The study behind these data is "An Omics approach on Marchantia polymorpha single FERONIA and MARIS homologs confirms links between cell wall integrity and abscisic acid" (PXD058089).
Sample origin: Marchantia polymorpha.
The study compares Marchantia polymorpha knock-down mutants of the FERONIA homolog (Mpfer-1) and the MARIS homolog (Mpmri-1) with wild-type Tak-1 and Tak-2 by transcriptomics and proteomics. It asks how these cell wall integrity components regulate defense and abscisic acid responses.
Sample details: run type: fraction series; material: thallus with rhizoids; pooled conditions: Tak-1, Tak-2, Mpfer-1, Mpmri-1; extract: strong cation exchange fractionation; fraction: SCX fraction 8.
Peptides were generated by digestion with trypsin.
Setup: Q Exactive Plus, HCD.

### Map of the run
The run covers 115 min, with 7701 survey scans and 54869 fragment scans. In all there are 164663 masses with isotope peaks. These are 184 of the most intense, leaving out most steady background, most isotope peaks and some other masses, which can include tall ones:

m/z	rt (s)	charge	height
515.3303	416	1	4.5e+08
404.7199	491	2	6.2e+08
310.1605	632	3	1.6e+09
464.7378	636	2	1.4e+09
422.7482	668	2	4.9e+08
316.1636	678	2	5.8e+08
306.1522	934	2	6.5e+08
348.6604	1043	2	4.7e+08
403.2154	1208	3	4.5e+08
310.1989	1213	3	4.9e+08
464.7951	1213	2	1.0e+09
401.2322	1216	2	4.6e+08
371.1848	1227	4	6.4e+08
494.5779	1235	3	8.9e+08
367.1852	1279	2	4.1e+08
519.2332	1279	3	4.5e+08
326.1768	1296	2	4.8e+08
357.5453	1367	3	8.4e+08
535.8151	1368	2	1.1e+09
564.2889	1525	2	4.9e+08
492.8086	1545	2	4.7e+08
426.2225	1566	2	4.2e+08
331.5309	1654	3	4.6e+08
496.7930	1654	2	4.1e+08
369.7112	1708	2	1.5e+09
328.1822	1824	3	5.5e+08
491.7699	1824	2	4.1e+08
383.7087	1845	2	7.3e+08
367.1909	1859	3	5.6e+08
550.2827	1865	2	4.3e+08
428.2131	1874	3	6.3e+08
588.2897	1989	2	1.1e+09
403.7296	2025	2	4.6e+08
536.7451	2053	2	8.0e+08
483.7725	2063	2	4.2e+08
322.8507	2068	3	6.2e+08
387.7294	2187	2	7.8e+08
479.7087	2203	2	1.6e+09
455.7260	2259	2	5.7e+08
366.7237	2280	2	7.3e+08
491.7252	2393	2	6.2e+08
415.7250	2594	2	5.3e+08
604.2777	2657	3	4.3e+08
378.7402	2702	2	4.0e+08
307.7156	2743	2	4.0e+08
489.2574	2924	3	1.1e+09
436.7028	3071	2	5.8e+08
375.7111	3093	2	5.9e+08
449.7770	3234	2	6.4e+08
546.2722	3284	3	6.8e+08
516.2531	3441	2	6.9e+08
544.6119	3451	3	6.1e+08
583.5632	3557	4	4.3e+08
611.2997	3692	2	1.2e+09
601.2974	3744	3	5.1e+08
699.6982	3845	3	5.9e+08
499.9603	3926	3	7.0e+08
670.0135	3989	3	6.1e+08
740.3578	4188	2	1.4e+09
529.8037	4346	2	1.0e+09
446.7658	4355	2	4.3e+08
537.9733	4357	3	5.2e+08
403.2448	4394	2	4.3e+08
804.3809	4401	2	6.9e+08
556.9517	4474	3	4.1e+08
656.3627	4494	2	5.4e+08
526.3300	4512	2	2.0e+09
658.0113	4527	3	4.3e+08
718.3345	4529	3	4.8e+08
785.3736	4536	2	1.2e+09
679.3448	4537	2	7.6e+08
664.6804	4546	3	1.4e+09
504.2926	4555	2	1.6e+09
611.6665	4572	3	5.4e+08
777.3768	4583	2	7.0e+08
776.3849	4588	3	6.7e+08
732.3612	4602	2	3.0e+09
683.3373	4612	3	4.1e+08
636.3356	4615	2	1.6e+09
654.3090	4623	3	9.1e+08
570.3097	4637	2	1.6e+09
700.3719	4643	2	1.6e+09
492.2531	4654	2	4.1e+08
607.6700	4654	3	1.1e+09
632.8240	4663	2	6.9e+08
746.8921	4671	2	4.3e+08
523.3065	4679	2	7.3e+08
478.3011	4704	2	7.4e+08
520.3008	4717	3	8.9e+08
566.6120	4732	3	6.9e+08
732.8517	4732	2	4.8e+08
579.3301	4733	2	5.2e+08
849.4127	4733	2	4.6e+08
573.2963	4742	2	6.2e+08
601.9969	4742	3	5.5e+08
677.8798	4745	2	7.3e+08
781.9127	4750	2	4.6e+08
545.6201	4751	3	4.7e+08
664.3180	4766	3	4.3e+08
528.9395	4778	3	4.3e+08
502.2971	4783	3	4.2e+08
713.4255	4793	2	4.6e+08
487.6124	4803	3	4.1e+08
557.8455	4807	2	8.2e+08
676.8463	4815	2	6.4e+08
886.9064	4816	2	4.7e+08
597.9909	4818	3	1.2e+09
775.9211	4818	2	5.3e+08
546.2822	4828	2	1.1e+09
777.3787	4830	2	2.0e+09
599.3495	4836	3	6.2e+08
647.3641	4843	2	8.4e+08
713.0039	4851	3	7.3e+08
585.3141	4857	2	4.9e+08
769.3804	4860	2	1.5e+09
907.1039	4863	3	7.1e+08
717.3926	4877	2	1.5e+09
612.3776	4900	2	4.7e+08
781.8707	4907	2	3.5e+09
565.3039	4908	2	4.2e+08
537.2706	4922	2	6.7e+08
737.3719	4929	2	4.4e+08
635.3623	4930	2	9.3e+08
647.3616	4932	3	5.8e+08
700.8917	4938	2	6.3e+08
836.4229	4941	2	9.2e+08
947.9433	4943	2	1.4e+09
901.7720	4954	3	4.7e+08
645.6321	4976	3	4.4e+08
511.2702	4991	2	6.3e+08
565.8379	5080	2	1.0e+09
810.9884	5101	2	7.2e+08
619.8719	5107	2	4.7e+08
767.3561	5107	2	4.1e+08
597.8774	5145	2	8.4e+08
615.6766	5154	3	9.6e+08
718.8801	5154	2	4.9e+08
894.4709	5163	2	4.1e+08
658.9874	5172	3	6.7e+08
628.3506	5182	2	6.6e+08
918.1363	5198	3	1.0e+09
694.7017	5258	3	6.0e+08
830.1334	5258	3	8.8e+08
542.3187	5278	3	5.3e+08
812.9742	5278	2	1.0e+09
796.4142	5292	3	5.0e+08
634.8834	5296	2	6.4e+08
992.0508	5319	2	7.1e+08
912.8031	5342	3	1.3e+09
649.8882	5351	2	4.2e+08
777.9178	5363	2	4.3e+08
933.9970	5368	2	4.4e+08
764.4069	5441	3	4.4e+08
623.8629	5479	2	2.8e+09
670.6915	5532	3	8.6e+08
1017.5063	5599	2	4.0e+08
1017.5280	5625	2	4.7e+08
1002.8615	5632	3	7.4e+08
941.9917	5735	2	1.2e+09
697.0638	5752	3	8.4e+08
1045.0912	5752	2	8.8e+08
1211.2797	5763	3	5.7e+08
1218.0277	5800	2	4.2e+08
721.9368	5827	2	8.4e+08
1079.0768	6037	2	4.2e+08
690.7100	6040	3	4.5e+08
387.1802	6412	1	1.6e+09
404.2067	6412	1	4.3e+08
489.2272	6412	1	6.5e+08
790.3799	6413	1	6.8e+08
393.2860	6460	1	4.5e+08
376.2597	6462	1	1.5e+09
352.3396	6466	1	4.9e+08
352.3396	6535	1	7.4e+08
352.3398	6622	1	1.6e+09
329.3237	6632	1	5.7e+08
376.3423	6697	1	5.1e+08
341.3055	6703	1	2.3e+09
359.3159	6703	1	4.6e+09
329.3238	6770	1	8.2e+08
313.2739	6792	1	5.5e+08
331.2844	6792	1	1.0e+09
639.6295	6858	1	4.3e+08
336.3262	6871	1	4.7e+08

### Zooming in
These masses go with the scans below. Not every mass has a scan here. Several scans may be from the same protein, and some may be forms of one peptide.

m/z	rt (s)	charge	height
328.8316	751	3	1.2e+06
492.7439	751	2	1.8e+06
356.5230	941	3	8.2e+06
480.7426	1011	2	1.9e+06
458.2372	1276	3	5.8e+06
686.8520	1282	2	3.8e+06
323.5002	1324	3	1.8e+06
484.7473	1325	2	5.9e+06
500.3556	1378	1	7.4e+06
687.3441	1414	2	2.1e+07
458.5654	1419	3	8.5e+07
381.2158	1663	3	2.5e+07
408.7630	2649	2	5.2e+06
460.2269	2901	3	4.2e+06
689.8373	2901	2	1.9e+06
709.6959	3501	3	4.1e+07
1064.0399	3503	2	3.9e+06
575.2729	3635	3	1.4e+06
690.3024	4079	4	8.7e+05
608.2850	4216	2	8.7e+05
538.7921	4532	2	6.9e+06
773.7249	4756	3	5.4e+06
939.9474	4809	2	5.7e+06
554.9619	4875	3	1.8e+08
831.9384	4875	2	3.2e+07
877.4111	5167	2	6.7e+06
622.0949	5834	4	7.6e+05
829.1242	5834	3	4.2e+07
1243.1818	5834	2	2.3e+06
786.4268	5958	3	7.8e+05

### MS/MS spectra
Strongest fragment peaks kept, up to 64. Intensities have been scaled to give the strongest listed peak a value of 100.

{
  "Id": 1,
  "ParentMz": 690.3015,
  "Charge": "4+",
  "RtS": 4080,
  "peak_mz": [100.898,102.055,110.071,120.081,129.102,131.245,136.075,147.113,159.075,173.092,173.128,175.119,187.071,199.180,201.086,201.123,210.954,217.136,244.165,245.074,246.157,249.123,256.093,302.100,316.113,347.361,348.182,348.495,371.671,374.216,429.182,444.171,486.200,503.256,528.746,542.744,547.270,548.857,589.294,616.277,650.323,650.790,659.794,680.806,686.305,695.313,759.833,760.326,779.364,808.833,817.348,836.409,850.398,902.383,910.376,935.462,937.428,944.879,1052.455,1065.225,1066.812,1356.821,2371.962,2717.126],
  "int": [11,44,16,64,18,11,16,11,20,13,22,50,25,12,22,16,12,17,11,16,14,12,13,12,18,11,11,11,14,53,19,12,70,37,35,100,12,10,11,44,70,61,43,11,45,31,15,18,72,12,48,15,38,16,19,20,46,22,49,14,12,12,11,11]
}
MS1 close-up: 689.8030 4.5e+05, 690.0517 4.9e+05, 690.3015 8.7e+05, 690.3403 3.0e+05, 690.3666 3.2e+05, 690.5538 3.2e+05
Putative peptide: REM[Oxidation]THADGGIFSAEDADSAEFEGAAR with an M+2 precursor, probability 0.90 or REMTH[Oxidation]ADGGIFSAEDADSAEFEGAAR with an M+2 precursor, probability 0.10
Annotation (best match): 542.744 [b10^2] | 779.364 [y7] | 650.323 [y6] | 486.200 [b9^2] | 120.081 [imm(F)] | 650.790 [b12-H2O^2] | 374.216 [y4] | 175.119 [y1] | 1052.455 [y10] | 817.348 [b15^2] | 937.428 [y9] | 686.305 [b13-H2O^2] | 616.277 [b11^2] | 102.055 [imm(E)] | 659.794 [b12^2] | 850.398 [y8] | 503.256 [y5] | 695.313 [b13^2] | 187.071 [internal AD] | 201.086 [internal AE] | 944.879 [b18-H2O^2] | 159.075 [internal SA] | 429.182 [b7^2] | 910.376 [b17^2] | 316.113 [internal AED] | 245.074 [internal ED] | 110.071 [imm(H)] | 759.833 [b14^2] | 246.157 [y2] | 371.671 [b6^2] | 173.092 [internal AE-CO] | 302.100 [internal DAD] | 808.833 [b15-NH3^2]

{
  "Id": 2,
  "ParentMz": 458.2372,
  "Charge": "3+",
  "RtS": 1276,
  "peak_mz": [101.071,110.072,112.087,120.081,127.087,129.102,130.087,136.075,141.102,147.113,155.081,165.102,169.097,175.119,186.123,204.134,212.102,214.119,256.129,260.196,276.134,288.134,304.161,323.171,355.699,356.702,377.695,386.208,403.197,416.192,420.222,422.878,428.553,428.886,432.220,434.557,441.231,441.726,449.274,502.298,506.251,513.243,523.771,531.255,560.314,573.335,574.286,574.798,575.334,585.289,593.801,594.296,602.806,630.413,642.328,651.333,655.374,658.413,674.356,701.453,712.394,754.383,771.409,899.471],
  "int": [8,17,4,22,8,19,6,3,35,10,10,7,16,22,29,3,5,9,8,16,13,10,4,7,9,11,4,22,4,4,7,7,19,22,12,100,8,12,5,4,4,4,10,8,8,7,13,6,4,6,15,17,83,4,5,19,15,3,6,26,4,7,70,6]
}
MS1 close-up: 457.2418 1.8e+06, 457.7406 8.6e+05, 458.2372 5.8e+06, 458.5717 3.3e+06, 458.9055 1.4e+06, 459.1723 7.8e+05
Putative peptide: APGTFQPNKQER, probability 0.99
Annotation: 434.557 [y11^3] | 602.806 [y10^2] | 771.409 [y6] | 141.102 [a2] | 386.208 [y6^2] | 120.081 [imm(F)] | 175.119 [y1] | 651.333 [y11^2] | 594.296 [y10-NH3^2] | 169.097 [b2] | 593.801 [y10-H2O^2] | 276.134 [internal FQ] | 432.220 [y3] | 441.726 [y7-NH3^2] | 155.081 [internal PG] | 523.771 [y8^2] | 256.129 [internal PGT] | 127.087 [internal PG-CO] | 531.255 [internal PGTFQ] | 441.231 [y7-H2O^2] | 101.071 [imm(Q)] | 560.314 [y4] | 754.383 [y6-NH3] | 674.356 [y5] | 899.471 [y7] | 642.328 [y11-H2O^2] | 212.102 [internal PN] | 377.695 [y6-NH3^2] | 403.197 [internal PGTF] | 112.087 [imm(R-NH3)] | 304.161 [y2]

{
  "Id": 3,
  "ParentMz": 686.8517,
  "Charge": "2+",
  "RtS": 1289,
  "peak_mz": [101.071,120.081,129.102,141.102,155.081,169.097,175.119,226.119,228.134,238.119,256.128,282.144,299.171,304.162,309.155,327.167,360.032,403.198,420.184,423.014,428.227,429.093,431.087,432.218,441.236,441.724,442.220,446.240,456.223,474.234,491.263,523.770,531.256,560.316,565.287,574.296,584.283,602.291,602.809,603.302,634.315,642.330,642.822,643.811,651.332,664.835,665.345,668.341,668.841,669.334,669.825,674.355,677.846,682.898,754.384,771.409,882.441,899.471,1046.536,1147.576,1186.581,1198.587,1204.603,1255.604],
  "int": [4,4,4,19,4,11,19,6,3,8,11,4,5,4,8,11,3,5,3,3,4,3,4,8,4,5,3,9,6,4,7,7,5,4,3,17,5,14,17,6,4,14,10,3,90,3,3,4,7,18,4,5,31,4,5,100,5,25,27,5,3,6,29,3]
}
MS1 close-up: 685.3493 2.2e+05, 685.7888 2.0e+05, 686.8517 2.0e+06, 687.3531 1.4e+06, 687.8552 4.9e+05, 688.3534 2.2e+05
Same neutral mass as scan 2, at another charge and at about the same time. Shared peaks include scan 2's y3, y4, y5, y6, y7, y8^2, y10^2 and y11^2.
Putative peptide: APGTFQPNKQER, probability 0.99
Annotation: 771.409 [y6] | 651.332 [y11^2] | 677.846 [precursor-H2O^2] | 1204.603 [y10] | 1046.536 [y8] | 899.471 [y7] | 141.102 [a2] | 175.119 [y1] | 602.809 [y10^2] | 574.296 [y9^2] | 642.330 [y11-H2O^2] | 602.291 [b6] | 169.097 [b2] | 256.128 [internal PGT] | 327.167 [b4] | 642.822 [y11-NH3^2] | 446.240 [a5] | 432.218 [y3] | 238.119 [internal PGT-H2O] | 309.155 [b4-H2O] | 523.770 [y8^2] | 226.119 [b3] | 456.223 [b5-H2O] | 1198.587 [b11] | 531.256 [internal PGTFQ] | 584.283 [b6-H2O] | 403.198 [internal PGTF] | 299.171 [a4] | 1147.576 [y9] | 754.384 [y6-NH3] | 882.441 [y7-NH3] | 441.724 [y7-NH3^2] | 674.355 [y5] | 441.236 [y7-H2O^2] | 304.162 [y2] | 101.071 [imm(Q)] | 155.081 [internal PG] | 120.081 [imm(F)] | 474.234 [b5] | 560.316 [y4] | 1186.581 [y10-H2O] | 565.287 [y9-H2O^2]

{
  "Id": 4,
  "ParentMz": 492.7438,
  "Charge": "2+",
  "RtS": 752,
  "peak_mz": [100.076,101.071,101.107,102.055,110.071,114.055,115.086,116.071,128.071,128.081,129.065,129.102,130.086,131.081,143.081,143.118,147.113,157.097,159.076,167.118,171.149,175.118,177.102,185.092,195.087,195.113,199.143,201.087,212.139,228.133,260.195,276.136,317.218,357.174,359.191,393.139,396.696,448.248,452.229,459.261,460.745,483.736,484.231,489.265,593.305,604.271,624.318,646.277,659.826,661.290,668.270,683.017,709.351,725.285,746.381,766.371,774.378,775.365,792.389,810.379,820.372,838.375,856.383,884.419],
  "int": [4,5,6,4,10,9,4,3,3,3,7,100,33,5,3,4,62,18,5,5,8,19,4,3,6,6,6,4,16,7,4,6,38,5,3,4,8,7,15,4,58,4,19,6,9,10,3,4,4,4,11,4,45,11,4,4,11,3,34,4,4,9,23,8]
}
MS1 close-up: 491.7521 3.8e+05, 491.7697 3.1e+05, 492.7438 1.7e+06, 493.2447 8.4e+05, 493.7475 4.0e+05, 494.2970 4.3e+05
Putative peptide: KM[Oxidation]GYGDGIK, probability 0.99
Annotation: 129.102 [y1-H2O] | 147.113 [y1] | 460.745 [precursor-CH4SO^2] | 709.351 [y7] | 317.218 [y3] | 792.389 [y8-CH4SO] | 130.086 [y1-NH3] | 856.383 [y8] | 484.231 [precursor-NH3^2] | 212.139 [b2-CH4SO] | 725.285 [b7] | 668.270 [b6] | 774.378 [b8-CH4SO] | 604.271 [b6-CH4SO] | 838.375 [b8] | 489.265 [y5] | 276.136 [b2] | 101.107 [a1] | 661.290 [b7-CH4SO] | 810.379 [a8] | 260.195 [y2] | 483.736 [precursor-H2O^2] | 393.139 [internal GYGD] | 820.372 [b8-H2O]

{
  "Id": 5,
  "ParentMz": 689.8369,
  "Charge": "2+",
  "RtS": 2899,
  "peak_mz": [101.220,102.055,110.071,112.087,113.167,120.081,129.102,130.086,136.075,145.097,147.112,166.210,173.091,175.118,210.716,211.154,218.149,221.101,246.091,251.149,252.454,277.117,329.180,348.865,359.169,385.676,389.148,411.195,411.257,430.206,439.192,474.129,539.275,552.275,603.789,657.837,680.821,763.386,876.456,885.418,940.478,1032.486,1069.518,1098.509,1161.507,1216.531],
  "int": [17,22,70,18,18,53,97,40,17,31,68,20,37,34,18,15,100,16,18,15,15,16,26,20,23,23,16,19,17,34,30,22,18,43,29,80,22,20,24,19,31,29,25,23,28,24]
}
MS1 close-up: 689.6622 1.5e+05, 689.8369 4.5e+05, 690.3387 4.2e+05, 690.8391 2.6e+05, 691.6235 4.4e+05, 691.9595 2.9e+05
Putative peptide: TAEHLM[Oxidation]SVFEAK, probability 0.99
Annotation: 218.149 [y2] | 129.102 [y1-H2O] | 657.837 [precursor-CH4SO^2] | 110.071 [imm(H)] | 147.112 [y1] | 120.081 [imm(F)] | 552.275 [b5] | 130.086 [y1-NH3] | 173.091 [b2] | 940.478 [y8] | 145.097 [a2] | 439.192 [b4] | 1032.486 [b9] | 603.789 [y10^2] | 329.180 [y3-H2O] | 102.055 [imm(E)] | 411.195 [a4] | 885.418 [b8] | 539.275 [y9^2] | 277.117 [internal FE] | 251.149 [internal HL]

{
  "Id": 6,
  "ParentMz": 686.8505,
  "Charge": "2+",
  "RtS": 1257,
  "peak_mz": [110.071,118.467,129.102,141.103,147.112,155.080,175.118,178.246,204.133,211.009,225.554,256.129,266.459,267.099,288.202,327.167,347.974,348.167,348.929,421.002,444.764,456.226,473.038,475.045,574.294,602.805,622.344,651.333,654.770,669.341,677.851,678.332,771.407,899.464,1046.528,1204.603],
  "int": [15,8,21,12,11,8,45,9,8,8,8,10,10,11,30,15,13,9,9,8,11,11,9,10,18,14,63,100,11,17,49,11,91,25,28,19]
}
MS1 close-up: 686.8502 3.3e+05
The same precursor as scan 3. The peaks in common include that scan's y1, y6, y7, y8, y9^2, y10, y10^2 and y11^2.
Putative peptide: APGTFQPNKQER, probability 0.99
Annotation: 651.333 [y11^2] | 771.407 [y6] | 677.851 [precursor-H2O^2] | 175.118 [y1] | 1046.528 [y8] | 899.464 [y7] | 1204.603 [y10] | 574.294 [y9^2] | 327.167 [b4] | 602.805 [y10^2] | 141.103 [a2] | 678.332 [precursor-NH3^2] | 456.226 [b5-H2O] | 256.129 [internal PGT] | 155.080 [internal PG]

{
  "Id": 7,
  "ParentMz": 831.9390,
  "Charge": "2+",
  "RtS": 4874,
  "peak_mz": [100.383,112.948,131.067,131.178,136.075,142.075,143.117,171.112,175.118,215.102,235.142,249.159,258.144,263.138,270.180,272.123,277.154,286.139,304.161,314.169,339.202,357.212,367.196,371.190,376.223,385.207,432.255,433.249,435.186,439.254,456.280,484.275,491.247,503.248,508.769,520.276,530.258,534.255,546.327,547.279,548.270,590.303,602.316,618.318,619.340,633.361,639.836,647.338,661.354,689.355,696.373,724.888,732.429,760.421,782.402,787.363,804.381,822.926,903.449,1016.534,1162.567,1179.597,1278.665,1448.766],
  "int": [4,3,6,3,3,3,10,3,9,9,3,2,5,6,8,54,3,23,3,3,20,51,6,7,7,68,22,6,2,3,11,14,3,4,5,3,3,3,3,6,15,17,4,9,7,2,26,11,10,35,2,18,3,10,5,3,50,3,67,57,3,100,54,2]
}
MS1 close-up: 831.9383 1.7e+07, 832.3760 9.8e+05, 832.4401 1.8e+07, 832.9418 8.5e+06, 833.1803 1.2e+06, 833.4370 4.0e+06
Putative peptide: VDGIVYLVDAADKER, probability 0.99
Annotation: 1179.597 [y10] | 385.207 [b4] | 903.449 [y8] | 1016.534 [y9] | 1278.665 [y11] | 272.123 [b3] | 357.212 [a4] | 804.381 [y7] | 689.355 [y6] | 639.836 [y11^2] | 286.139 [internal DGI] | 432.255 [y3] | 724.888 [y13^2] | 590.303 [y10^2] | 484.275 [b5] | 647.338 [b6] | 456.280 [a5] | 760.421 [b7] | 143.117 [internal GI-CO] | 215.102 [b2] | 175.118 [y1] | 618.318 [y5] | 270.180 [internal GIV] | 619.340 [a6] | 376.223 [internal IVY] | 263.138 [internal VY] | 367.196 [b4-H2O] | 547.279 [y4] | 782.402 [y14^2] | 508.769 [y9^2] | 258.144 [internal KE] | 732.429 [a7] | 171.112 [internal GI] | 822.926 [precursor-H2O^2] | 235.142 [internal VY-CO] | 787.363 [y7-NH3] | 530.258 [y4-NH3] | 1162.567 [y10-NH3] | 277.154 [internal YL] | 491.247 [internal YLVD] | 136.075 [imm(Y)] | 304.161 [y2] | 1448.766 [y13] | 696.373 [y12^2] | 249.159 [internal YL-CO]

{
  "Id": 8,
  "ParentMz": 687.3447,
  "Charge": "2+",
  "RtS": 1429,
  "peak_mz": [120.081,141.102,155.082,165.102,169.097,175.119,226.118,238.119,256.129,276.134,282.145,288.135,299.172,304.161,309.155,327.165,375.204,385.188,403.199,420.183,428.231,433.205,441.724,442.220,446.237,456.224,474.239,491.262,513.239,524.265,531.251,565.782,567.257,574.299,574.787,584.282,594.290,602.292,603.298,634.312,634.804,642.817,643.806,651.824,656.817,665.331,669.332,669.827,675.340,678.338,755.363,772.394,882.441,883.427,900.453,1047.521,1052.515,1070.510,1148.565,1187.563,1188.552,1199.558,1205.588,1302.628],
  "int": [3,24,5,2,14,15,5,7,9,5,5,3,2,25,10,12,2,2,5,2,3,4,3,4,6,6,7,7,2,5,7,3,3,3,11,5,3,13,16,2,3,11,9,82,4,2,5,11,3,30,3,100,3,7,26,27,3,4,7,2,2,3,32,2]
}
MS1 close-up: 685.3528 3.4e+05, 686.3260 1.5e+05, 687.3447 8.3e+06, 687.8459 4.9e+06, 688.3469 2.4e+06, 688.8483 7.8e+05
Putative peptide: APGTFQPNKEER, probability 0.99
Annotation: 772.394 [y6] | 651.824 [y11^2] | 1205.588 [y10] | 678.338 [precursor-H2O^2] | 1047.521 [y8] | 900.453 [y7] | 304.161 [y2] | 141.102 [a2] | 603.298 [y10^2] | 175.119 [y1] | 169.097 [b2] | 602.292 [b6] | 327.165 [b4] | 574.787 [y9^2] | 642.817 [y11-H2O^2] | 309.155 [b4-H2O] | 256.129 [internal PGT] | 531.251 [internal PGTFQ] | 238.119 [internal PGT-H2O] | 883.427 [y7-NH3] | 1148.565 [y9] | 474.239 [b5] | 446.237 [a5] | 456.224 [b5-H2O] | 524.265 [y8^2] | 276.134 [internal FQ] | 226.118 [b3] | 584.282 [b6-H2O] | 155.082 [internal PG] | 403.199 [internal PGTF] | 442.220 [y7-NH3^2] | 433.205 [y3] | 565.782 [y9-H2O^2] | 882.441 [y7-H2O] | 675.340 [y5] | 120.081 [imm(F)] | 1199.558 [b11] | 1052.515 [b10-H2O] | 441.724 [y7-H2O^2] | 594.290 [y10-H2O^2] | 755.363 [y6-NH3] | 574.299 [a6] | 299.172 [a4] | 1188.552 [y10-NH3]

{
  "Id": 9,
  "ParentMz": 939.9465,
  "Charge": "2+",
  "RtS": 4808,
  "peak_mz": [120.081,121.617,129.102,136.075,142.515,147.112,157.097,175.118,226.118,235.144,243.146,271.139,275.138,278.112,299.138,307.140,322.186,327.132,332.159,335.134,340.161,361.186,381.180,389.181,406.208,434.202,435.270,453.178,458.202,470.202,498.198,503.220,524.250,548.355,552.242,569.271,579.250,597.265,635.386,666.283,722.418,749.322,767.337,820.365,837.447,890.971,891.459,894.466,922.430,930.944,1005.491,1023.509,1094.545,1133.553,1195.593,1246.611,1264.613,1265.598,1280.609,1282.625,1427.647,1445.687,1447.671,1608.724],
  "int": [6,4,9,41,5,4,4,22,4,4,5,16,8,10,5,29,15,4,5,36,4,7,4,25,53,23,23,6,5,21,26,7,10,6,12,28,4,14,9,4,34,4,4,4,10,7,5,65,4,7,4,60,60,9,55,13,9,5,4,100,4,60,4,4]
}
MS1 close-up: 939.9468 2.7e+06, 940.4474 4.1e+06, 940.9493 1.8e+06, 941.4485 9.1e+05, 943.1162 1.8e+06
Putative peptide: VGGGYYSTAEGDSSILFR, probability 0.99
Annotation: 1282.625 [y12] | 894.466 [y8] | 1094.545 [y10] | 1023.509 [y9] | 1445.687 [y13] | 1195.593 [y11] | 406.208 [a5] | 136.075 [imm(Y)] | 335.134 [internal GGGY] | 722.418 [y6] | 569.271 [a6] | 435.270 [y3] | 434.202 [b5] | 175.118 [y1] | 271.139 [b4] | 322.186 [y2] | 597.265 [b6] | 278.112 [internal GGY] | 837.447 [y7] | 129.102 [a2] | 635.386 [y5] | 1264.613 [y12-H2O] | 930.944 [precursor-H2O^2] | 120.081 [imm(F)] | 548.355 [y4] | 299.138 [internal YY-CO] | 243.146 [a4] | 1265.598 [y12-NH3] | 579.250 [b6-H2O] | 1005.491 [y9-H2O] | 666.283 [b7-H2O] | 327.132 [internal YY] | 157.097 [b2] | 767.337 [b8-H2O]

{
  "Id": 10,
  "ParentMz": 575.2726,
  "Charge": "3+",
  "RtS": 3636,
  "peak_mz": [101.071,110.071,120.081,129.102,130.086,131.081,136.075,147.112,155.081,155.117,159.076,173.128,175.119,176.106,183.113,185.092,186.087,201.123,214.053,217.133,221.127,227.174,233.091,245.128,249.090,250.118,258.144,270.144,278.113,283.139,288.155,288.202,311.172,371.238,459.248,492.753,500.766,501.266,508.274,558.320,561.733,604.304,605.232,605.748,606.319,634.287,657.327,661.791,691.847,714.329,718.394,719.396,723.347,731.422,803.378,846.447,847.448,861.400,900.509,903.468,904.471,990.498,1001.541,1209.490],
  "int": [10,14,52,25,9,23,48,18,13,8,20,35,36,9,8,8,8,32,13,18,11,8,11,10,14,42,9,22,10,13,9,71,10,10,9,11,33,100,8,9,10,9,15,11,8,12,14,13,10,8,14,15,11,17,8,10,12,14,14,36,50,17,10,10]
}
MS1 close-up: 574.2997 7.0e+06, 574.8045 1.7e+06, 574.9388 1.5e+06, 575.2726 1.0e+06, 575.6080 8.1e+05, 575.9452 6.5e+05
Putative peptide: LSSLLSGDM[Oxidation]SEQFHR with an M+1 precursor, probability 0.90
Annotation: 120.081 [imm(F)] | 175.119 [y1] | 173.128 [a2] | 201.123 [b2] | 270.144 [b3-H2O] | 110.071 [imm(H)] | 661.791 [y11^2] | 101.071 [imm(Q)] | 561.733 [y9^2] | 1209.490 [y10] | 258.144 [internal LSG] | 288.155 [b3] | 459.248 [y3] | 183.113 [b2-H2O] | 803.378 [y6]

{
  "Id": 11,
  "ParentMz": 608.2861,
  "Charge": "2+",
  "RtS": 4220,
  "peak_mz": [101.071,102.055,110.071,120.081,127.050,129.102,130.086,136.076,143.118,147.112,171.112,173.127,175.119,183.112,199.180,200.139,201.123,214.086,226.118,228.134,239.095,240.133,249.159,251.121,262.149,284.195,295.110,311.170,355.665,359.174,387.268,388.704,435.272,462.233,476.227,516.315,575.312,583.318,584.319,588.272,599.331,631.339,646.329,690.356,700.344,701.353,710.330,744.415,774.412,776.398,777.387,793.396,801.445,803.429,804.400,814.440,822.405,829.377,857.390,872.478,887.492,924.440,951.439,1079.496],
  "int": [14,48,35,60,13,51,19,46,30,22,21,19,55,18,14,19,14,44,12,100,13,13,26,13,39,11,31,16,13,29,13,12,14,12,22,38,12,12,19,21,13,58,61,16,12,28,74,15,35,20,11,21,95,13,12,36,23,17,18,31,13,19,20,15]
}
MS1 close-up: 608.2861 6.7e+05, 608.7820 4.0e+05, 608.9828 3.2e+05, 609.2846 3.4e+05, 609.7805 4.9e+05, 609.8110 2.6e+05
Putative peptide: LNMFPGYM[Oxidation]AR, probability 0.50 or anything else, probability 0.50
Annotation: 228.134 [b2] | 710.330 [y6] | 646.329 [y6-CH4SO] | 120.081 [imm(F)] | 175.119 [y1] | 136.076 [imm(Y)] | 359.174 [b3] | 793.396 [y7-CH4SO] | 924.440 [y8-CH4SO] | 200.139 [a2] | 857.390 [y7] | 355.665 [y6^2]
Apparently also in the isolation window: LLHAEGSNEAGLDEVLR (3+, m/z 608.31): 387.268 [y3] | 435.272 [b4] | 516.315 [y4] | 631.339 [y5] | 801.445 [y7] | 822.405 [b8] | 872.478 [y8]

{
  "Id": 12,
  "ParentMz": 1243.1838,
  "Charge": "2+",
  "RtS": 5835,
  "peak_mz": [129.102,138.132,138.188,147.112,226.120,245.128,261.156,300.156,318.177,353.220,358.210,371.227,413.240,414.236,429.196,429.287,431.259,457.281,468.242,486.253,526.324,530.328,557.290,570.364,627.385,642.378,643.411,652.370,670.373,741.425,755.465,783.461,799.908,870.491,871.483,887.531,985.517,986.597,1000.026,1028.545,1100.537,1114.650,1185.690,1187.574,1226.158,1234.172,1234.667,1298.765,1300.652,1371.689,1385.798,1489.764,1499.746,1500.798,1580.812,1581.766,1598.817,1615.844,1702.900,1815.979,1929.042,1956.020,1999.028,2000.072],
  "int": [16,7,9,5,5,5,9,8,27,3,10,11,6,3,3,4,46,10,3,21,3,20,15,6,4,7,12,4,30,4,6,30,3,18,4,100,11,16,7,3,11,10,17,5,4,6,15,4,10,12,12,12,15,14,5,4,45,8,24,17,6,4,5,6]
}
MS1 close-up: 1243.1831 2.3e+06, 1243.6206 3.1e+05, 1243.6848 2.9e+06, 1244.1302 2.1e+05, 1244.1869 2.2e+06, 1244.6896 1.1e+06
Putative peptide: KELDALLSDDSLAQVPFLVLGNK, probability 0.99
Annotation: 887.531 [y8] | 431.259 [y4] | 1598.817 [b15] | 670.373 [b6] | 783.461 [b7] | 318.177 [y3] | 1702.900 [y16] | 486.253 [b4] | 530.328 [y5] | 870.491 [b8] | 1185.690 [y11] | 1815.979 [y17] | 986.597 [y9] | 129.102 [y1-H2O] | 1499.746 [b14] | 1234.667 [precursor-NH3^2] | 557.290 [b5] | 1371.689 [b13] | 643.411 [y6] | 1385.798 [y13] | 1100.537 [b10] | 371.227 [b3] | 985.517 [b9] | 1300.652 [b12] | 457.281 [internal VPFL] | 1114.650 [y10] | 358.210 [internal PFL] | 261.156 [y2] | 300.156 [internal LDA] | 1615.844 [y15] | 642.378 [a6] | 2000.072 [y19] | 1929.042 [y18] | 755.465 [a7] | 570.364 [internal PFLVL] | 413.240 [internal LDAL] | 1234.172 [precursor-H2O^2] | 1580.812 [b15-H2O] | 147.112 [y1] | 245.128 [internal PF] | 1187.574 [b11] | 652.370 [b6-H2O] | 627.385 [internal PFLVLG] | 1956.020 [b18] | 1298.765 [y12] | 1581.766 [b15-NH3] | 468.242 [b4-H2O] | 799.908 [b15^2] | 429.196 [internal ELDA] | 414.236 [y4-NH3] | 353.220 [b3-H2O]

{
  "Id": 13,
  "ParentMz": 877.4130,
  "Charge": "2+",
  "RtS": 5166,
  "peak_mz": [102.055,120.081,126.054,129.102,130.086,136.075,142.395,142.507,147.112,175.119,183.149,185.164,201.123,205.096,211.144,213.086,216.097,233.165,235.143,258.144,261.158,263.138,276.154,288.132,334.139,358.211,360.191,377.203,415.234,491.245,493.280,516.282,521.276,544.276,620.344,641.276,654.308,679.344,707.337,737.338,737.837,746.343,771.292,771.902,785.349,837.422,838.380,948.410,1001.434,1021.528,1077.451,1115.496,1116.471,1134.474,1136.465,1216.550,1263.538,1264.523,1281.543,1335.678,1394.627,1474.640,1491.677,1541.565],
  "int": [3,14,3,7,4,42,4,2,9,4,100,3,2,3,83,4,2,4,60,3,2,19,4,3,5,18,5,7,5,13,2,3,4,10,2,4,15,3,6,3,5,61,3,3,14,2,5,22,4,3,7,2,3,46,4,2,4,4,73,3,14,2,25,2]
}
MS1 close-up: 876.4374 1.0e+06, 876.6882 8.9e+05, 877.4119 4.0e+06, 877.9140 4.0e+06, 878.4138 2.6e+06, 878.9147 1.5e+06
Putative peptide: YVPLFGEYMYNTEK, probability 0.99
Annotation: 183.149 [internal PL-CO] | 211.144 [internal PL] | 1281.543 [y10] | 746.343 [y12^2] | 235.143 [a2] | 1134.474 [y9] | 136.075 [imm(Y)] | 1491.677 [y12] | 948.410 [y7] | 263.138 [b2] | 358.211 [internal PLF] | 654.308 [y5] | 1394.627 [y11] | 120.081 [imm(F)] | 785.349 [y6] | 491.245 [y4] | 544.276 [internal PLFGE] | 147.112 [y1] | 1077.451 [y8] | 129.102 [y1-H2O] | 377.203 [y3] | 707.337 [internal PLFGEY] | 737.837 [y12-NH3^2] | 334.139 [internal FGE] | 415.234 [internal PLFG] | 360.191 [b3] | 276.154 [y2] | 130.086 [y1-NH3] | 233.165 [internal LF-CO] | 641.276 [y10^2] | 1264.523 [y10-NH3] | 1263.538 [y10-H2O] | 258.144 [y2-H2O] | 737.338 [y12-H2O^2] | 205.096 [internal FG] | 102.055 [imm(E)] | 1116.471 [y9-H2O] | 216.097 [internal NT] | 261.158 [internal LF] | 1474.640 [y12-NH3] | 620.344 [b5]

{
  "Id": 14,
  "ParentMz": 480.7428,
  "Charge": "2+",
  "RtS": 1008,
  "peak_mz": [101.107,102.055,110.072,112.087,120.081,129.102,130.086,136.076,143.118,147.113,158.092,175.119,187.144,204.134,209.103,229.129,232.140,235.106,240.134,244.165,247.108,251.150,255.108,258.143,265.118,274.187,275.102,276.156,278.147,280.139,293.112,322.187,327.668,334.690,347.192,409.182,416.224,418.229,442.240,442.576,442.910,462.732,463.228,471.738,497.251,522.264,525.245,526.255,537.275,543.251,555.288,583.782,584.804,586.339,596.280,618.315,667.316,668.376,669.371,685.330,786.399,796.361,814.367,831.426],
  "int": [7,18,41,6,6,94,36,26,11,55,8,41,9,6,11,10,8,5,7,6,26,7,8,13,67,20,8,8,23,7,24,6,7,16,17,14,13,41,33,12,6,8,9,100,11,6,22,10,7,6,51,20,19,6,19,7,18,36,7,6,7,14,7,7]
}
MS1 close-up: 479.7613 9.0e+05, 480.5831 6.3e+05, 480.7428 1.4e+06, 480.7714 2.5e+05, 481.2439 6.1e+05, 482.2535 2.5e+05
Putative peptide: EYLHAAEK, probability 0.99
Annotation: 471.738 [precursor-H2O^2] | 129.102 [y1-H2O] | 265.118 [a2] | 147.113 [y1] | 555.288 [y5] | 110.072 [imm(H)] | 418.229 [y4] | 130.086 [y1-NH3] | 668.376 [y6] | 136.076 [imm(Y)] | 293.112 [b2] | 278.147 [y5^2] | 525.245 [b4-H2O] | 596.280 [b5-H2O] | 102.055 [a1] | 667.316 [b6-H2O] | 347.192 [y3] | 334.690 [y6^2] | 796.361 [b7-H2O] | 409.182 [internal HAAE] | 416.224 [y7^2] | 258.143 [y2-H2O] | 209.103 [internal HA] | 276.156 [y2] | 275.102 [b2-H2O] | 814.367 [b7] | 280.139 [internal HAA] | 101.107 [imm(K)] | 251.150 [internal LH] | 537.275 [y5-H2O] | 831.426 [y7] | 322.187 [internal LHA] | 543.251 [b4] | 685.330 [b6]

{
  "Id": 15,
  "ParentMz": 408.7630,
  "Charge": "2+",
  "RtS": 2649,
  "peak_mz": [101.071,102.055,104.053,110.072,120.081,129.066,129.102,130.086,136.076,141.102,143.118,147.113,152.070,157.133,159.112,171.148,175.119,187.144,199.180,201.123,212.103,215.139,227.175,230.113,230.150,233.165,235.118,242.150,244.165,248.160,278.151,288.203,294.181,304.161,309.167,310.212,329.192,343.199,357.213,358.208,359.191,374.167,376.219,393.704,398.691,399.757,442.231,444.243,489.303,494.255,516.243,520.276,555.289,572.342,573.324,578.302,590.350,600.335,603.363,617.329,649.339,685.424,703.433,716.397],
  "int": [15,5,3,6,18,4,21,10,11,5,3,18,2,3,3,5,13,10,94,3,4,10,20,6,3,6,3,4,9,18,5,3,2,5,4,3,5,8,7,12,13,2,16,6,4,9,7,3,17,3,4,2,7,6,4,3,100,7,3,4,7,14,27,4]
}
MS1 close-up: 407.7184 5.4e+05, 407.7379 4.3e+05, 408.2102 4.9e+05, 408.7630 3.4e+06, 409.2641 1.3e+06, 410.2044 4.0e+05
Putative peptide: LLTLQTK, probability 0.99
Annotation: 590.350 [y5] | 199.180 [a2] | 703.433 [y6] | 129.102 [y1-H2O] | 227.175 [b2] | 248.160 [y2] | 147.113 [y1] | 489.303 [y4] | 376.219 [y3] | 101.071 [imm(Q)] | 685.424 [y6-H2O] | 359.191 [y3-NH3] | 358.208 [y3-H2O] | 187.144 [internal LT-CO] | 130.086 [y1-NH3] | 215.139 [internal LT] | 399.757 [precursor-H2O^2] | 343.199 [internal TLQ] | 230.113 [internal QT] | 572.342 [y5-H2O] | 242.150 [internal LQ] | 212.103 [internal QT-H2O] | 573.324 [y5-NH3] | 230.150 [y2-H2O] | 444.243 [internal TLQT] | 310.212 [b3-H2O]

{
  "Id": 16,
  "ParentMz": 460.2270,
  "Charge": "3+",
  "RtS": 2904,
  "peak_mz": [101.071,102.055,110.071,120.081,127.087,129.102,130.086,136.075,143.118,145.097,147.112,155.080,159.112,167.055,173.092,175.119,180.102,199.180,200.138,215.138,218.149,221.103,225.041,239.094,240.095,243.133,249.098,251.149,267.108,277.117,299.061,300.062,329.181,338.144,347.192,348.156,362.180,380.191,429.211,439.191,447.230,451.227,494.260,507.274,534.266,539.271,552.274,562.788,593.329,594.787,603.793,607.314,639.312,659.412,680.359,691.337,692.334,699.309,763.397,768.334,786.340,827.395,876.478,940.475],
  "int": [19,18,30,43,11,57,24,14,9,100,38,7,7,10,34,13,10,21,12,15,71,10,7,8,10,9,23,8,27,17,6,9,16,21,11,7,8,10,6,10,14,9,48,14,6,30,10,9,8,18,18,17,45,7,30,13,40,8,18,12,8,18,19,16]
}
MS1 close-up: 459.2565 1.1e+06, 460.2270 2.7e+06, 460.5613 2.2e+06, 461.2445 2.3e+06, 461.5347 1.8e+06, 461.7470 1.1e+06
Same neutral mass as scan 5, at another charge and at about the same time. Recurring here: that scan's b2, b4, b5, y1, y2, y8, y9^2 and y10^2.
Putative peptide: TAEHLM[Oxidation]SVFEAK, probability 0.99
Annotation: 145.097 [a2] | 218.149 [y2] | 129.102 [y1-H2O] | 494.260 [y4] | 639.312 [y11^2] | 120.081 [imm(F)] | 147.112 [y1] | 173.092 [b2] | 110.071 [imm(H)] | 680.359 [y6] | 539.271 [y9^2] | 267.108 [internal EH] | 130.086 [y1-NH3] | 249.098 [internal EH-H2O] | 338.144 [internal AEH] | 876.478 [y8-CH4SO] | 827.395 [y7] | 594.787 [y10-H2O^2] | 763.397 [y7-CH4SO] | 603.793 [y10^2] | 102.055 [imm(E)] | 277.117 [internal FE] | 607.314 [y11-CH4SO^2] | 940.475 [y8] | 329.181 [y3-H2O] | 507.274 [y9-CH4SO^2] | 768.334 [b7-H2O] | 200.138 [y2-H2O] | 347.192 [y3] | 552.274 [b5] | 380.191 [internal EHL] | 439.191 [b4] | 451.227 [internal AEHL] | 786.340 [b7] | 593.329 [y5] | 699.309 [b6] | 251.149 [internal HL] | 362.180 [internal EHL-H2O] | 348.156 [internal LM[Oxidation]S] | 155.080 [b2-H2O] | 534.266 [b5-H2O]

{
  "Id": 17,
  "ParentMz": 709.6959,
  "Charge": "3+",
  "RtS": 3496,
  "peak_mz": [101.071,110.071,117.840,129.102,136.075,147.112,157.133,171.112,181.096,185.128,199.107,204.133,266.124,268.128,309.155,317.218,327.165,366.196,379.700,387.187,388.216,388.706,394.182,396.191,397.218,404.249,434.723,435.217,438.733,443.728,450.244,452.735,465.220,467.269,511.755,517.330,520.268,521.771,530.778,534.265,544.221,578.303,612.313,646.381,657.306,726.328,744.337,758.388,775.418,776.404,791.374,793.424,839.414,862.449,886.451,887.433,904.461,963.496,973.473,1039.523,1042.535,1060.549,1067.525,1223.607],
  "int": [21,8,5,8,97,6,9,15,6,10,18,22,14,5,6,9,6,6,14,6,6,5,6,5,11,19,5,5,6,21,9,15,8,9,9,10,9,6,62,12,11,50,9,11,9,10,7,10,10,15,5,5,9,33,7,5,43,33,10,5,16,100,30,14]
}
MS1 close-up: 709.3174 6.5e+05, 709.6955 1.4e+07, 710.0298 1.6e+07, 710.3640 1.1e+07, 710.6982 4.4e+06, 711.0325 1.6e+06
Putative peptide: LAQHQPTQYPTSEELSIGK, probability 0.99
Annotation: 1060.549 [y10] | 136.075 [imm(Y)] | 530.778 [y10^2] | 578.303 [b5] | 904.461 [b8] | 963.496 [y9] | 862.449 [y8] | 1067.525 [b9] | 204.133 [y2] | 443.728 [b8-H2O^2] | 101.071 [imm(Q)] | 404.249 [y4] | 199.107 [internal PT] | 1042.535 [y10-H2O] | 452.735 [b8^2] | 776.404 [b7] | 171.112 [internal IG] | 266.124 [internal QH] | 1223.607 [y11] | 379.700 [b7-H2O^2] | 534.265 [b9^2] | 544.221 [internal PTSEE] | 646.381 [y6] | 517.330 [y5] | 775.418 [y7] | 758.388 [b7-H2O] | 185.128 [b2] | 839.414 [y15^2] | 657.306 [internal PTSEEL] | 157.133 [a2] | 450.244 [b4] | 612.313 [y11^2] | 317.218 [y3] | 129.102 [y1-H2O] | 465.220 [internal AQHQ] | 110.071 [imm(H)] | 886.451 [b8-H2O] | 388.216 [y7^2] | 521.771 [y10-H2O^2] | 147.112 [y1] | 394.182 [internal QHQ] | 181.096 [internal PT-H2O] | 309.155 [internal QPT-H2O] | 327.165 [internal QPT] | 887.433 [b8-NH3] | 388.706 [b7^2] | 1039.523 [a9]

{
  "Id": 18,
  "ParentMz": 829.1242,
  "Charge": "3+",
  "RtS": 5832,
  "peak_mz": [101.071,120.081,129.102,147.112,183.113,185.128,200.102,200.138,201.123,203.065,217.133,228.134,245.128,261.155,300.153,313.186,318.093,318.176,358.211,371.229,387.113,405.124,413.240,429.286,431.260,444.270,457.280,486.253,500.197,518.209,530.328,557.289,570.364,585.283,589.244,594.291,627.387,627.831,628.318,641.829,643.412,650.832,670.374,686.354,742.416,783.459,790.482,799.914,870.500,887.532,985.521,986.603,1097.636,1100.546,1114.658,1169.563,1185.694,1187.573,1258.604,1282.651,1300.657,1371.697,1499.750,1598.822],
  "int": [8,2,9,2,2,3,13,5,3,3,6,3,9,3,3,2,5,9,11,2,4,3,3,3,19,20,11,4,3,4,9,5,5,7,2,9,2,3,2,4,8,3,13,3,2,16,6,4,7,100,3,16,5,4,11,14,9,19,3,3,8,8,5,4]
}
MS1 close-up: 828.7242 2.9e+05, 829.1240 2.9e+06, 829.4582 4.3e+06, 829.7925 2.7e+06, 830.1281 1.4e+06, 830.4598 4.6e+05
Same neutral mass as scan 12, at another charge and at about the same time. Recurring here: that scan's y3, y4, y5, y6, y8, y9, y10 and y11.
Putative peptide: KELDALLSDDSLAQVPFLVLGNK, probability 0.99
Annotation: 887.532 [y8] | 444.270 [y8^2] | 1187.573 [b11] | 431.260 [y4] | 783.459 [b7] | 986.603 [y9] | 1169.563 [b11-H2O] | 200.102 [internal AQ] | 670.374 [b6] | 358.211 [internal PFL] | 1114.658 [y10] | 457.280 [internal VPFL] | 318.176 [y3] | 245.128 [internal PF] | 530.328 [y5] | 129.102 [y1-H2O] | 594.291 [b11^2] | 1185.694 [y11] | 1371.697 [b13] | 643.412 [y6] | 1300.657 [b12] | 101.071 [imm(Q)] | 585.283 [b11-H2O^2] | 217.133 [internal PF-CO] | 790.482 [y7] | 200.138 [internal QV-CO] | 318.093 [internal SDD] | 570.364 [internal PFLVL] | 1499.750 [b14] | 557.289 [b5] | 1097.636 [y10-NH3] | 1100.546 [b10] | 486.253 [b4] | 799.914 [b15^2] | 1598.822 [b15] | 641.829 [b12-H2O^2] | 228.134 [internal QV] | 405.124 [internal SDDS] | 686.354 [b13^2] | 201.123 [internal LS] | 650.832 [b12^2] | 300.153 [internal LDA] | 985.521 [b9] | 203.065 [internal SD] | 413.240 [internal LDAL] | 185.128 [internal AL] | 261.155 [y2] | 1282.651 [b12-H2O] | 147.112 [y1] | 627.387 [internal PFLVLG] | 183.113 [internal LS-H2O] | 120.081 [imm(F)] | 742.416 [y14-NH3^2] | 371.229 [b3] | 313.186 [internal LAQ]

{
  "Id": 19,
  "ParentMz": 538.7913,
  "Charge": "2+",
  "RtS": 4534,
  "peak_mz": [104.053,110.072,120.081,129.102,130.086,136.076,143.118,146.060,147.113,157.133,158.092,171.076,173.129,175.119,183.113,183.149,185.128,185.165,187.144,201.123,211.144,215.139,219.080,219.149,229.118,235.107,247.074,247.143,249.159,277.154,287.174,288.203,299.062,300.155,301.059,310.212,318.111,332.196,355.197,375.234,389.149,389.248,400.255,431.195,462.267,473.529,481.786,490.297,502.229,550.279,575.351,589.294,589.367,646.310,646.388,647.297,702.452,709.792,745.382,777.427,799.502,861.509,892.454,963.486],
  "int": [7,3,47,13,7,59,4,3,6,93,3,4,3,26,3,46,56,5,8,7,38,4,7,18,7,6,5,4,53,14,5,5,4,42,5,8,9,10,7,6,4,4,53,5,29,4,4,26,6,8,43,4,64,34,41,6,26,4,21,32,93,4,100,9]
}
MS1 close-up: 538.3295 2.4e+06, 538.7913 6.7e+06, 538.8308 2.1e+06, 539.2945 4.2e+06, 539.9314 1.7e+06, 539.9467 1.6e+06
Putative peptide: ALDMALSSLR, probability 0.99
Annotation: 892.454 [y8] | 157.133 [a2] | 185.128 [b2] | 575.351 [y5] | 300.155 [b3] | 646.388 [y6] | 777.427 [y7] | 462.267 [y4] | 175.119 [y1] | 318.111 [internal DMA] | 104.053 [imm(M)] | 502.229 [b5] | 375.234 [y3] | 288.203 [y2] | 431.195 [b4] | 158.092 [y1-NH3]

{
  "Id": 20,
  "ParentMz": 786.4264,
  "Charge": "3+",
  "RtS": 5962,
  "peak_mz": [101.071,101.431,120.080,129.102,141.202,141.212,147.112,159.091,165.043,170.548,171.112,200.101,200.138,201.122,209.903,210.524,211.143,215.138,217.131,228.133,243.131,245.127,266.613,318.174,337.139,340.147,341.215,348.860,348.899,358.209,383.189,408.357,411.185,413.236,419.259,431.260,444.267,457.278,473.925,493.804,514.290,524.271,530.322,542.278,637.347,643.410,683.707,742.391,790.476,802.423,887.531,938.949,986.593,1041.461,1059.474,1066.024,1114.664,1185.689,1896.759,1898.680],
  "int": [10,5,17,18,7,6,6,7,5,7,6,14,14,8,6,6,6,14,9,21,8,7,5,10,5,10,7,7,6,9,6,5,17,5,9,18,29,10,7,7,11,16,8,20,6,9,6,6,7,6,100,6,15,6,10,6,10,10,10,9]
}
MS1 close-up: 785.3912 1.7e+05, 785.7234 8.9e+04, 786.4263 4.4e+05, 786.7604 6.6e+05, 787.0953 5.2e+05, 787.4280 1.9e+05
Relative to scan 18, the neutral mass is about 128.09 Da lighter. The peaks in common include that scan's y5, y6, y7, y8, y8^2, y9, y10 and y11. Shifted by that mass: scan 18's b3 to 243.131 (b2 here), b6 to 542.278 (b5 here), b11 to 1059.474 (b10 here).
Putative peptide: ELDALLSDDSLAQVPFLVLGNK, probability 0.99
Annotation: 887.531 [y8] | 444.267 [y8^2] | 228.133 [internal QV] | 542.278 [b5] | 431.260 [y4] | 129.102 [y1-H2O] | 411.185 [b4-H2O] | 120.080 [imm(F)] | 524.271 [b5-H2O] | 986.593 [y9] | 200.138 [internal QV-CO] | 215.138 [a2] | 200.101 [internal AQ] | 1114.664 [y10] | 101.071 [imm(Q)] | 340.147 [b3-H2O] | 457.278 [internal VPFL] | 318.174 [y3] | 1185.689 [y11] | 1059.474 [b10] | 217.131 [internal PF-CO] | 643.410 [y6] | 358.209 [internal PFL] | 530.322 [y5] | 201.122 [internal LS] | 243.131 [b2] | 790.476 [y7] | 245.127 [internal PF] | 493.804 [y9^2] | 742.391 [b7] | 1041.461 [b10-H2O] | 171.112 [internal LG] | 637.347 [b6-H2O] | 147.112 [y1] | 413.236 [internal LDAL]

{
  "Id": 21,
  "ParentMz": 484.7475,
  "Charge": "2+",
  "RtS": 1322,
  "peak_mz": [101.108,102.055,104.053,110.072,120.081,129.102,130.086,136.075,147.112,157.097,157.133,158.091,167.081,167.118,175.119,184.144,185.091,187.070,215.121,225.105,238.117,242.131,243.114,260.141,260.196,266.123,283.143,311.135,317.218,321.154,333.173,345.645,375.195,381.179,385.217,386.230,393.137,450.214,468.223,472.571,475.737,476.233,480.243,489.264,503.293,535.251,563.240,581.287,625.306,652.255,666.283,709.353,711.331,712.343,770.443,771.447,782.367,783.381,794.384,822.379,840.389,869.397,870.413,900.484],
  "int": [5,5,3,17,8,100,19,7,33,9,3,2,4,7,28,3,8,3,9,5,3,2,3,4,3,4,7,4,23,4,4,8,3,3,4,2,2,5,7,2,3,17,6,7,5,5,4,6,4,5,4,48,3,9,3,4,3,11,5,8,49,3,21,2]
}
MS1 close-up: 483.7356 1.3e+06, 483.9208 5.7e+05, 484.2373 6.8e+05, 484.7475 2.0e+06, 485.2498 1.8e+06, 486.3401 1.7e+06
Relative to scan 4, this peptide measures about 15.99 Da lighter. The peaks in common include scan 4's y1, y2, y3, y5 and y7. Moved by the same mass: scan 4's b2 to 260.141, b8 to 822.379, y8 to 840.389.
Putative peptide: KMGYGDGIK, probability 0.99
Annotation: 129.102 [y1-H2O] | 840.389 [y8] | 709.353 [y7] | 147.112 [y1] | 317.218 [y3] | 130.086 [y1-NH3] | 476.233 [precursor-NH3^2] | 822.379 [b8] | 489.264 [y5] | 136.075 [imm(Y)] | 101.108 [a1] | 794.384 [a8] | 260.141 [b2] | 260.196 [y2] | 475.737 [precursor-H2O^2] | 243.114 [b2-NH3] | 104.053 [imm(M)] | 393.137 [internal GYGD] | 242.131 [b2-H2O]

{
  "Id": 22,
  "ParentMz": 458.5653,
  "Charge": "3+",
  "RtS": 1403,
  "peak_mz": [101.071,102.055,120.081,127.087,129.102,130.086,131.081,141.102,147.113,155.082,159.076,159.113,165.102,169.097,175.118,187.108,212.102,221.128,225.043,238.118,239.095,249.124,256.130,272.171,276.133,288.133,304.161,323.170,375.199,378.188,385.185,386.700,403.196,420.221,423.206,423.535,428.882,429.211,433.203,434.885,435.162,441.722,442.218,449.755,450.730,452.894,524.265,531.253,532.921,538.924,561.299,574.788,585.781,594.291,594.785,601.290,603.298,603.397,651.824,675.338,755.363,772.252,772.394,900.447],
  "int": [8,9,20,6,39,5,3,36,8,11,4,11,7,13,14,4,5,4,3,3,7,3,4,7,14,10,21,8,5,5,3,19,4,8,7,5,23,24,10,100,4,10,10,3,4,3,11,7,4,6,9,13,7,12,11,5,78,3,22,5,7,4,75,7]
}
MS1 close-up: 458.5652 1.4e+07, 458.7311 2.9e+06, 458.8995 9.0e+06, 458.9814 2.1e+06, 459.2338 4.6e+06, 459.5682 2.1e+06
Same neutral mass as scan 8, in a different charge state and at about the same time. Recurring here: that scan's y3, y5, y6, y7, y8^2, y9^2, y10^2 and y11^2.
Putative peptide: APGTFQPNKEER, probability 0.99
Annotation: 434.885 [y11^3] | 603.298 [y10^2] | 772.394 [y6] | 141.102 [a2] | 651.824 [y11^2] | 304.161 [y2] | 120.081 [imm(F)] | 386.700 [y6^2] | 276.133 [internal FQ] | 175.118 [y1] | 574.788 [y9^2] | 169.097 [b2] | 594.291 [y10-H2O^2] | 155.082 [internal PG] | 524.265 [y8^2] | 594.785 [y10-NH3^2] | 433.203 [y3] | 441.722 [y7-H2O^2] | 442.218 [y7-NH3^2] | 561.299 [y4] | 102.055 [imm(E)] | 101.071 [imm(Q)] | 900.447 [y7] | 755.363 [y6-NH3] | 531.253 [internal PGTFQ] | 127.087 [internal PG-CO] | 675.338 [y5] | 212.102 [internal PN] | 378.188 [y6-NH3^2] | 221.128 [internal TF-CO] | 256.130 [internal PGT] | 403.196 [internal PGTF] | 159.076 [internal GT] | 450.730 [y7^2] | 249.124 [internal TF] | 238.118 [internal PGT-H2O] | 131.081 [internal GT-CO] | 452.894 [precursor-NH3^3]

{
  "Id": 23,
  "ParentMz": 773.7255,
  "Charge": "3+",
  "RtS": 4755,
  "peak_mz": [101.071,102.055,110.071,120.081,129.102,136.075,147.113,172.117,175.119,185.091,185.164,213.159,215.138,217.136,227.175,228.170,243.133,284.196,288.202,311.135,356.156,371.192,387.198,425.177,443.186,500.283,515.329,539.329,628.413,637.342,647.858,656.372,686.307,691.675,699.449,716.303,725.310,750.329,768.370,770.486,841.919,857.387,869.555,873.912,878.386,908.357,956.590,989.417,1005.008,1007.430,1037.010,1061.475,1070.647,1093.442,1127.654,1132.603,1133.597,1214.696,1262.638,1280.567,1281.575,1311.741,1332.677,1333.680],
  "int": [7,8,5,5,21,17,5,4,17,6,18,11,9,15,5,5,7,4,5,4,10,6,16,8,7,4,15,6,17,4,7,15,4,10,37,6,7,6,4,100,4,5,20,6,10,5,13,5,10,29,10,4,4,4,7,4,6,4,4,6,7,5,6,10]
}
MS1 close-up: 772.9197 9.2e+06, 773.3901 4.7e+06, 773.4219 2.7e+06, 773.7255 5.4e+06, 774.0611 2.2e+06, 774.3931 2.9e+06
Putative peptide: VKEDYDGAEPSGNSVAALNLLR with an M+1 precursor, probability 0.99
Annotation: 770.486 [y7] | 699.449 [y6] | 1007.430 [b9] | 869.555 [y8] | 628.413 [y5] | 136.075 [imm(Y)] | 175.119 [y1] | 515.329 [y4] | 656.372 [y13^2] | 956.590 [y9] | 356.156 [internal PSGN] | 878.386 [b8] | 102.055 [imm(E)] | 443.186 [internal PSGNS] | 647.858 [y13-NH3^2] | 1127.654 [y11] | 725.310 [b14^2] | 750.329 [b6] | 716.303 [b14-H2O^2] | 185.091 [internal PS] | 227.175 [internal LL] | 1311.741 [y13] | 288.202 [y2] | 228.170 [b2] | 989.417 [b9-H2O]

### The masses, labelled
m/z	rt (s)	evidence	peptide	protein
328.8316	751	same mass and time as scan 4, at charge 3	KM[Oxidation]GYGDGIK	GTP-binding protein SAR1A (A0A176VJ02)
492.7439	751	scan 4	KM[Oxidation]GYGDGIK	GTP-binding protein SAR1A (A0A176VJ02)
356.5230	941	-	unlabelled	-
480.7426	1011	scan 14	EYLHAAEK	Spermatogenesis-associated protein 20-like TRX domain-containing protein (A0A176VST0)
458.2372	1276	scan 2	APGTFQPNKQER	Dirigent protein (A0A176VC58)
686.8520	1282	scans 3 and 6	APGTFQPNKQER	Dirigent protein (A0A176VC58)
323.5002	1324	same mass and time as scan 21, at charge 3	KMGYGDGIK	GTP-binding protein SAR1A (A0A176VJ02)
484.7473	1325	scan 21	KMGYGDGIK	GTP-binding protein SAR1A (A0A176VJ02)
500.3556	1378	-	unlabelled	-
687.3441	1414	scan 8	APGTFQPNKEER	Dirigent protein (A0A176VC58) (or a close relative)
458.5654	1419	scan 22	APGTFQPNKEER	Dirigent protein (A0A176VC58) (or a close relative)
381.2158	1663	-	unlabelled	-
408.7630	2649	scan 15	LLTLQTK	Dirigent protein (A0A176VC58)
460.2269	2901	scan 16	TAEHLM[Oxidation]SVFEAK	Spermatogenesis-associated protein 20-like TRX domain-containing protein (A0A176VST0)
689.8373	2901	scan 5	TAEHLM[Oxidation]SVFEAK	Spermatogenesis-associated protein 20-like TRX domain-containing protein (A0A176VST0)
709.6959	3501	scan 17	LAQHQPTQYPTSEELSIGK	GTP-binding protein SAR1A (A0A176VJ02)
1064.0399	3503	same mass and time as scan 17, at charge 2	LAQHQPTQYPTSEELSIGK	GTP-binding protein SAR1A (A0A176VJ02)
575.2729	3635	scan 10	LSSLLSGDM[Oxidation]SEQFHR with an M+1 precursor	Spermatogenesis-associated protein 20-like TRX domain-containing protein (A0A176VST0)
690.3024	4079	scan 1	REM[Oxidation]THADGGIFSAEDADSAEFEGAAR with an M+2 precursor (site uncertain)	Spermatogenesis-associated protein 20-like TRX domain-containing protein (A0A176VST0)
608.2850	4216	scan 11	LNMFPGYM[Oxidation]AR (only a guess)	NADP-dependent oxidoreductase domain-containing protein (A0AAF6BPP9), if the peptide is right
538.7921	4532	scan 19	ALDMALSSLR	Spermatogenesis-associated protein 20-like TRX domain-containing protein (A0A176VST0)
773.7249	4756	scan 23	VKEDYDGAEPSGNSVAALNLLR with an M+1 precursor	Spermatogenesis-associated protein 20-like TRX domain-containing protein (A0A176VST0)
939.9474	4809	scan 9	VGGGYYSTAEGDSSILFR	Spermatogenesis-associated protein 20-like TRX domain-containing protein (A0A176VST0)
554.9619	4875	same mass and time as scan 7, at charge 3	VDGIVYLVDAADKER	GTP-binding protein SAR1A (A0A176VJ02)
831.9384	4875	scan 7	VDGIVYLVDAADKER	GTP-binding protein SAR1A (A0A176VJ02)
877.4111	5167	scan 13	YVPLFGEYMYNTEK	NADP-dependent oxidoreductase domain-containing protein (A0AAF6BPP9)
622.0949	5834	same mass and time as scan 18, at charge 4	KELDALLSDDSLAQVPFLVLGNK	GTP-binding protein SAR1A (A0A176VJ02)
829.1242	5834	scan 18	KELDALLSDDSLAQVPFLVLGNK	GTP-binding protein SAR1A (A0A176VJ02)
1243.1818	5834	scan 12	KELDALLSDDSLAQVPFLVLGNK	GTP-binding protein SAR1A (A0A176VJ02)
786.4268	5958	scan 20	ELDALLSDDSLAQVPFLVLGNK	GTP-binding protein SAR1A (A0A176VJ02)

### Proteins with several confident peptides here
- Scans 1, 5, 9, 10, 14, 16, 19 and 23: 7 peptides of Spermatogenesis-associated protein 20-like TRX domain-containing protein (AXG93_369s1010, A0A176VST0). These scans cover residues 402-411, 479-504, 646-653 and 726-792 of its 922 residues.
- Scans 2, 3, 6, 8, 15 and 22: 3 peptides of Dirigent protein (AXG93_406s1150, A0A176VC58). These scans cover residues 137-148 and 155-161 of its 223 residues. 1 of the peptides could also come from a close relative.
- Scans 4, 7, 12, 17, 18, 20 and 21: 5 peptides of GTP-binding protein SAR1A (AXG93_3932s1170, A0A176VJ02). These scans cover residues 370-388, 432-446, 452-474 and 522-530 of its 537 residues.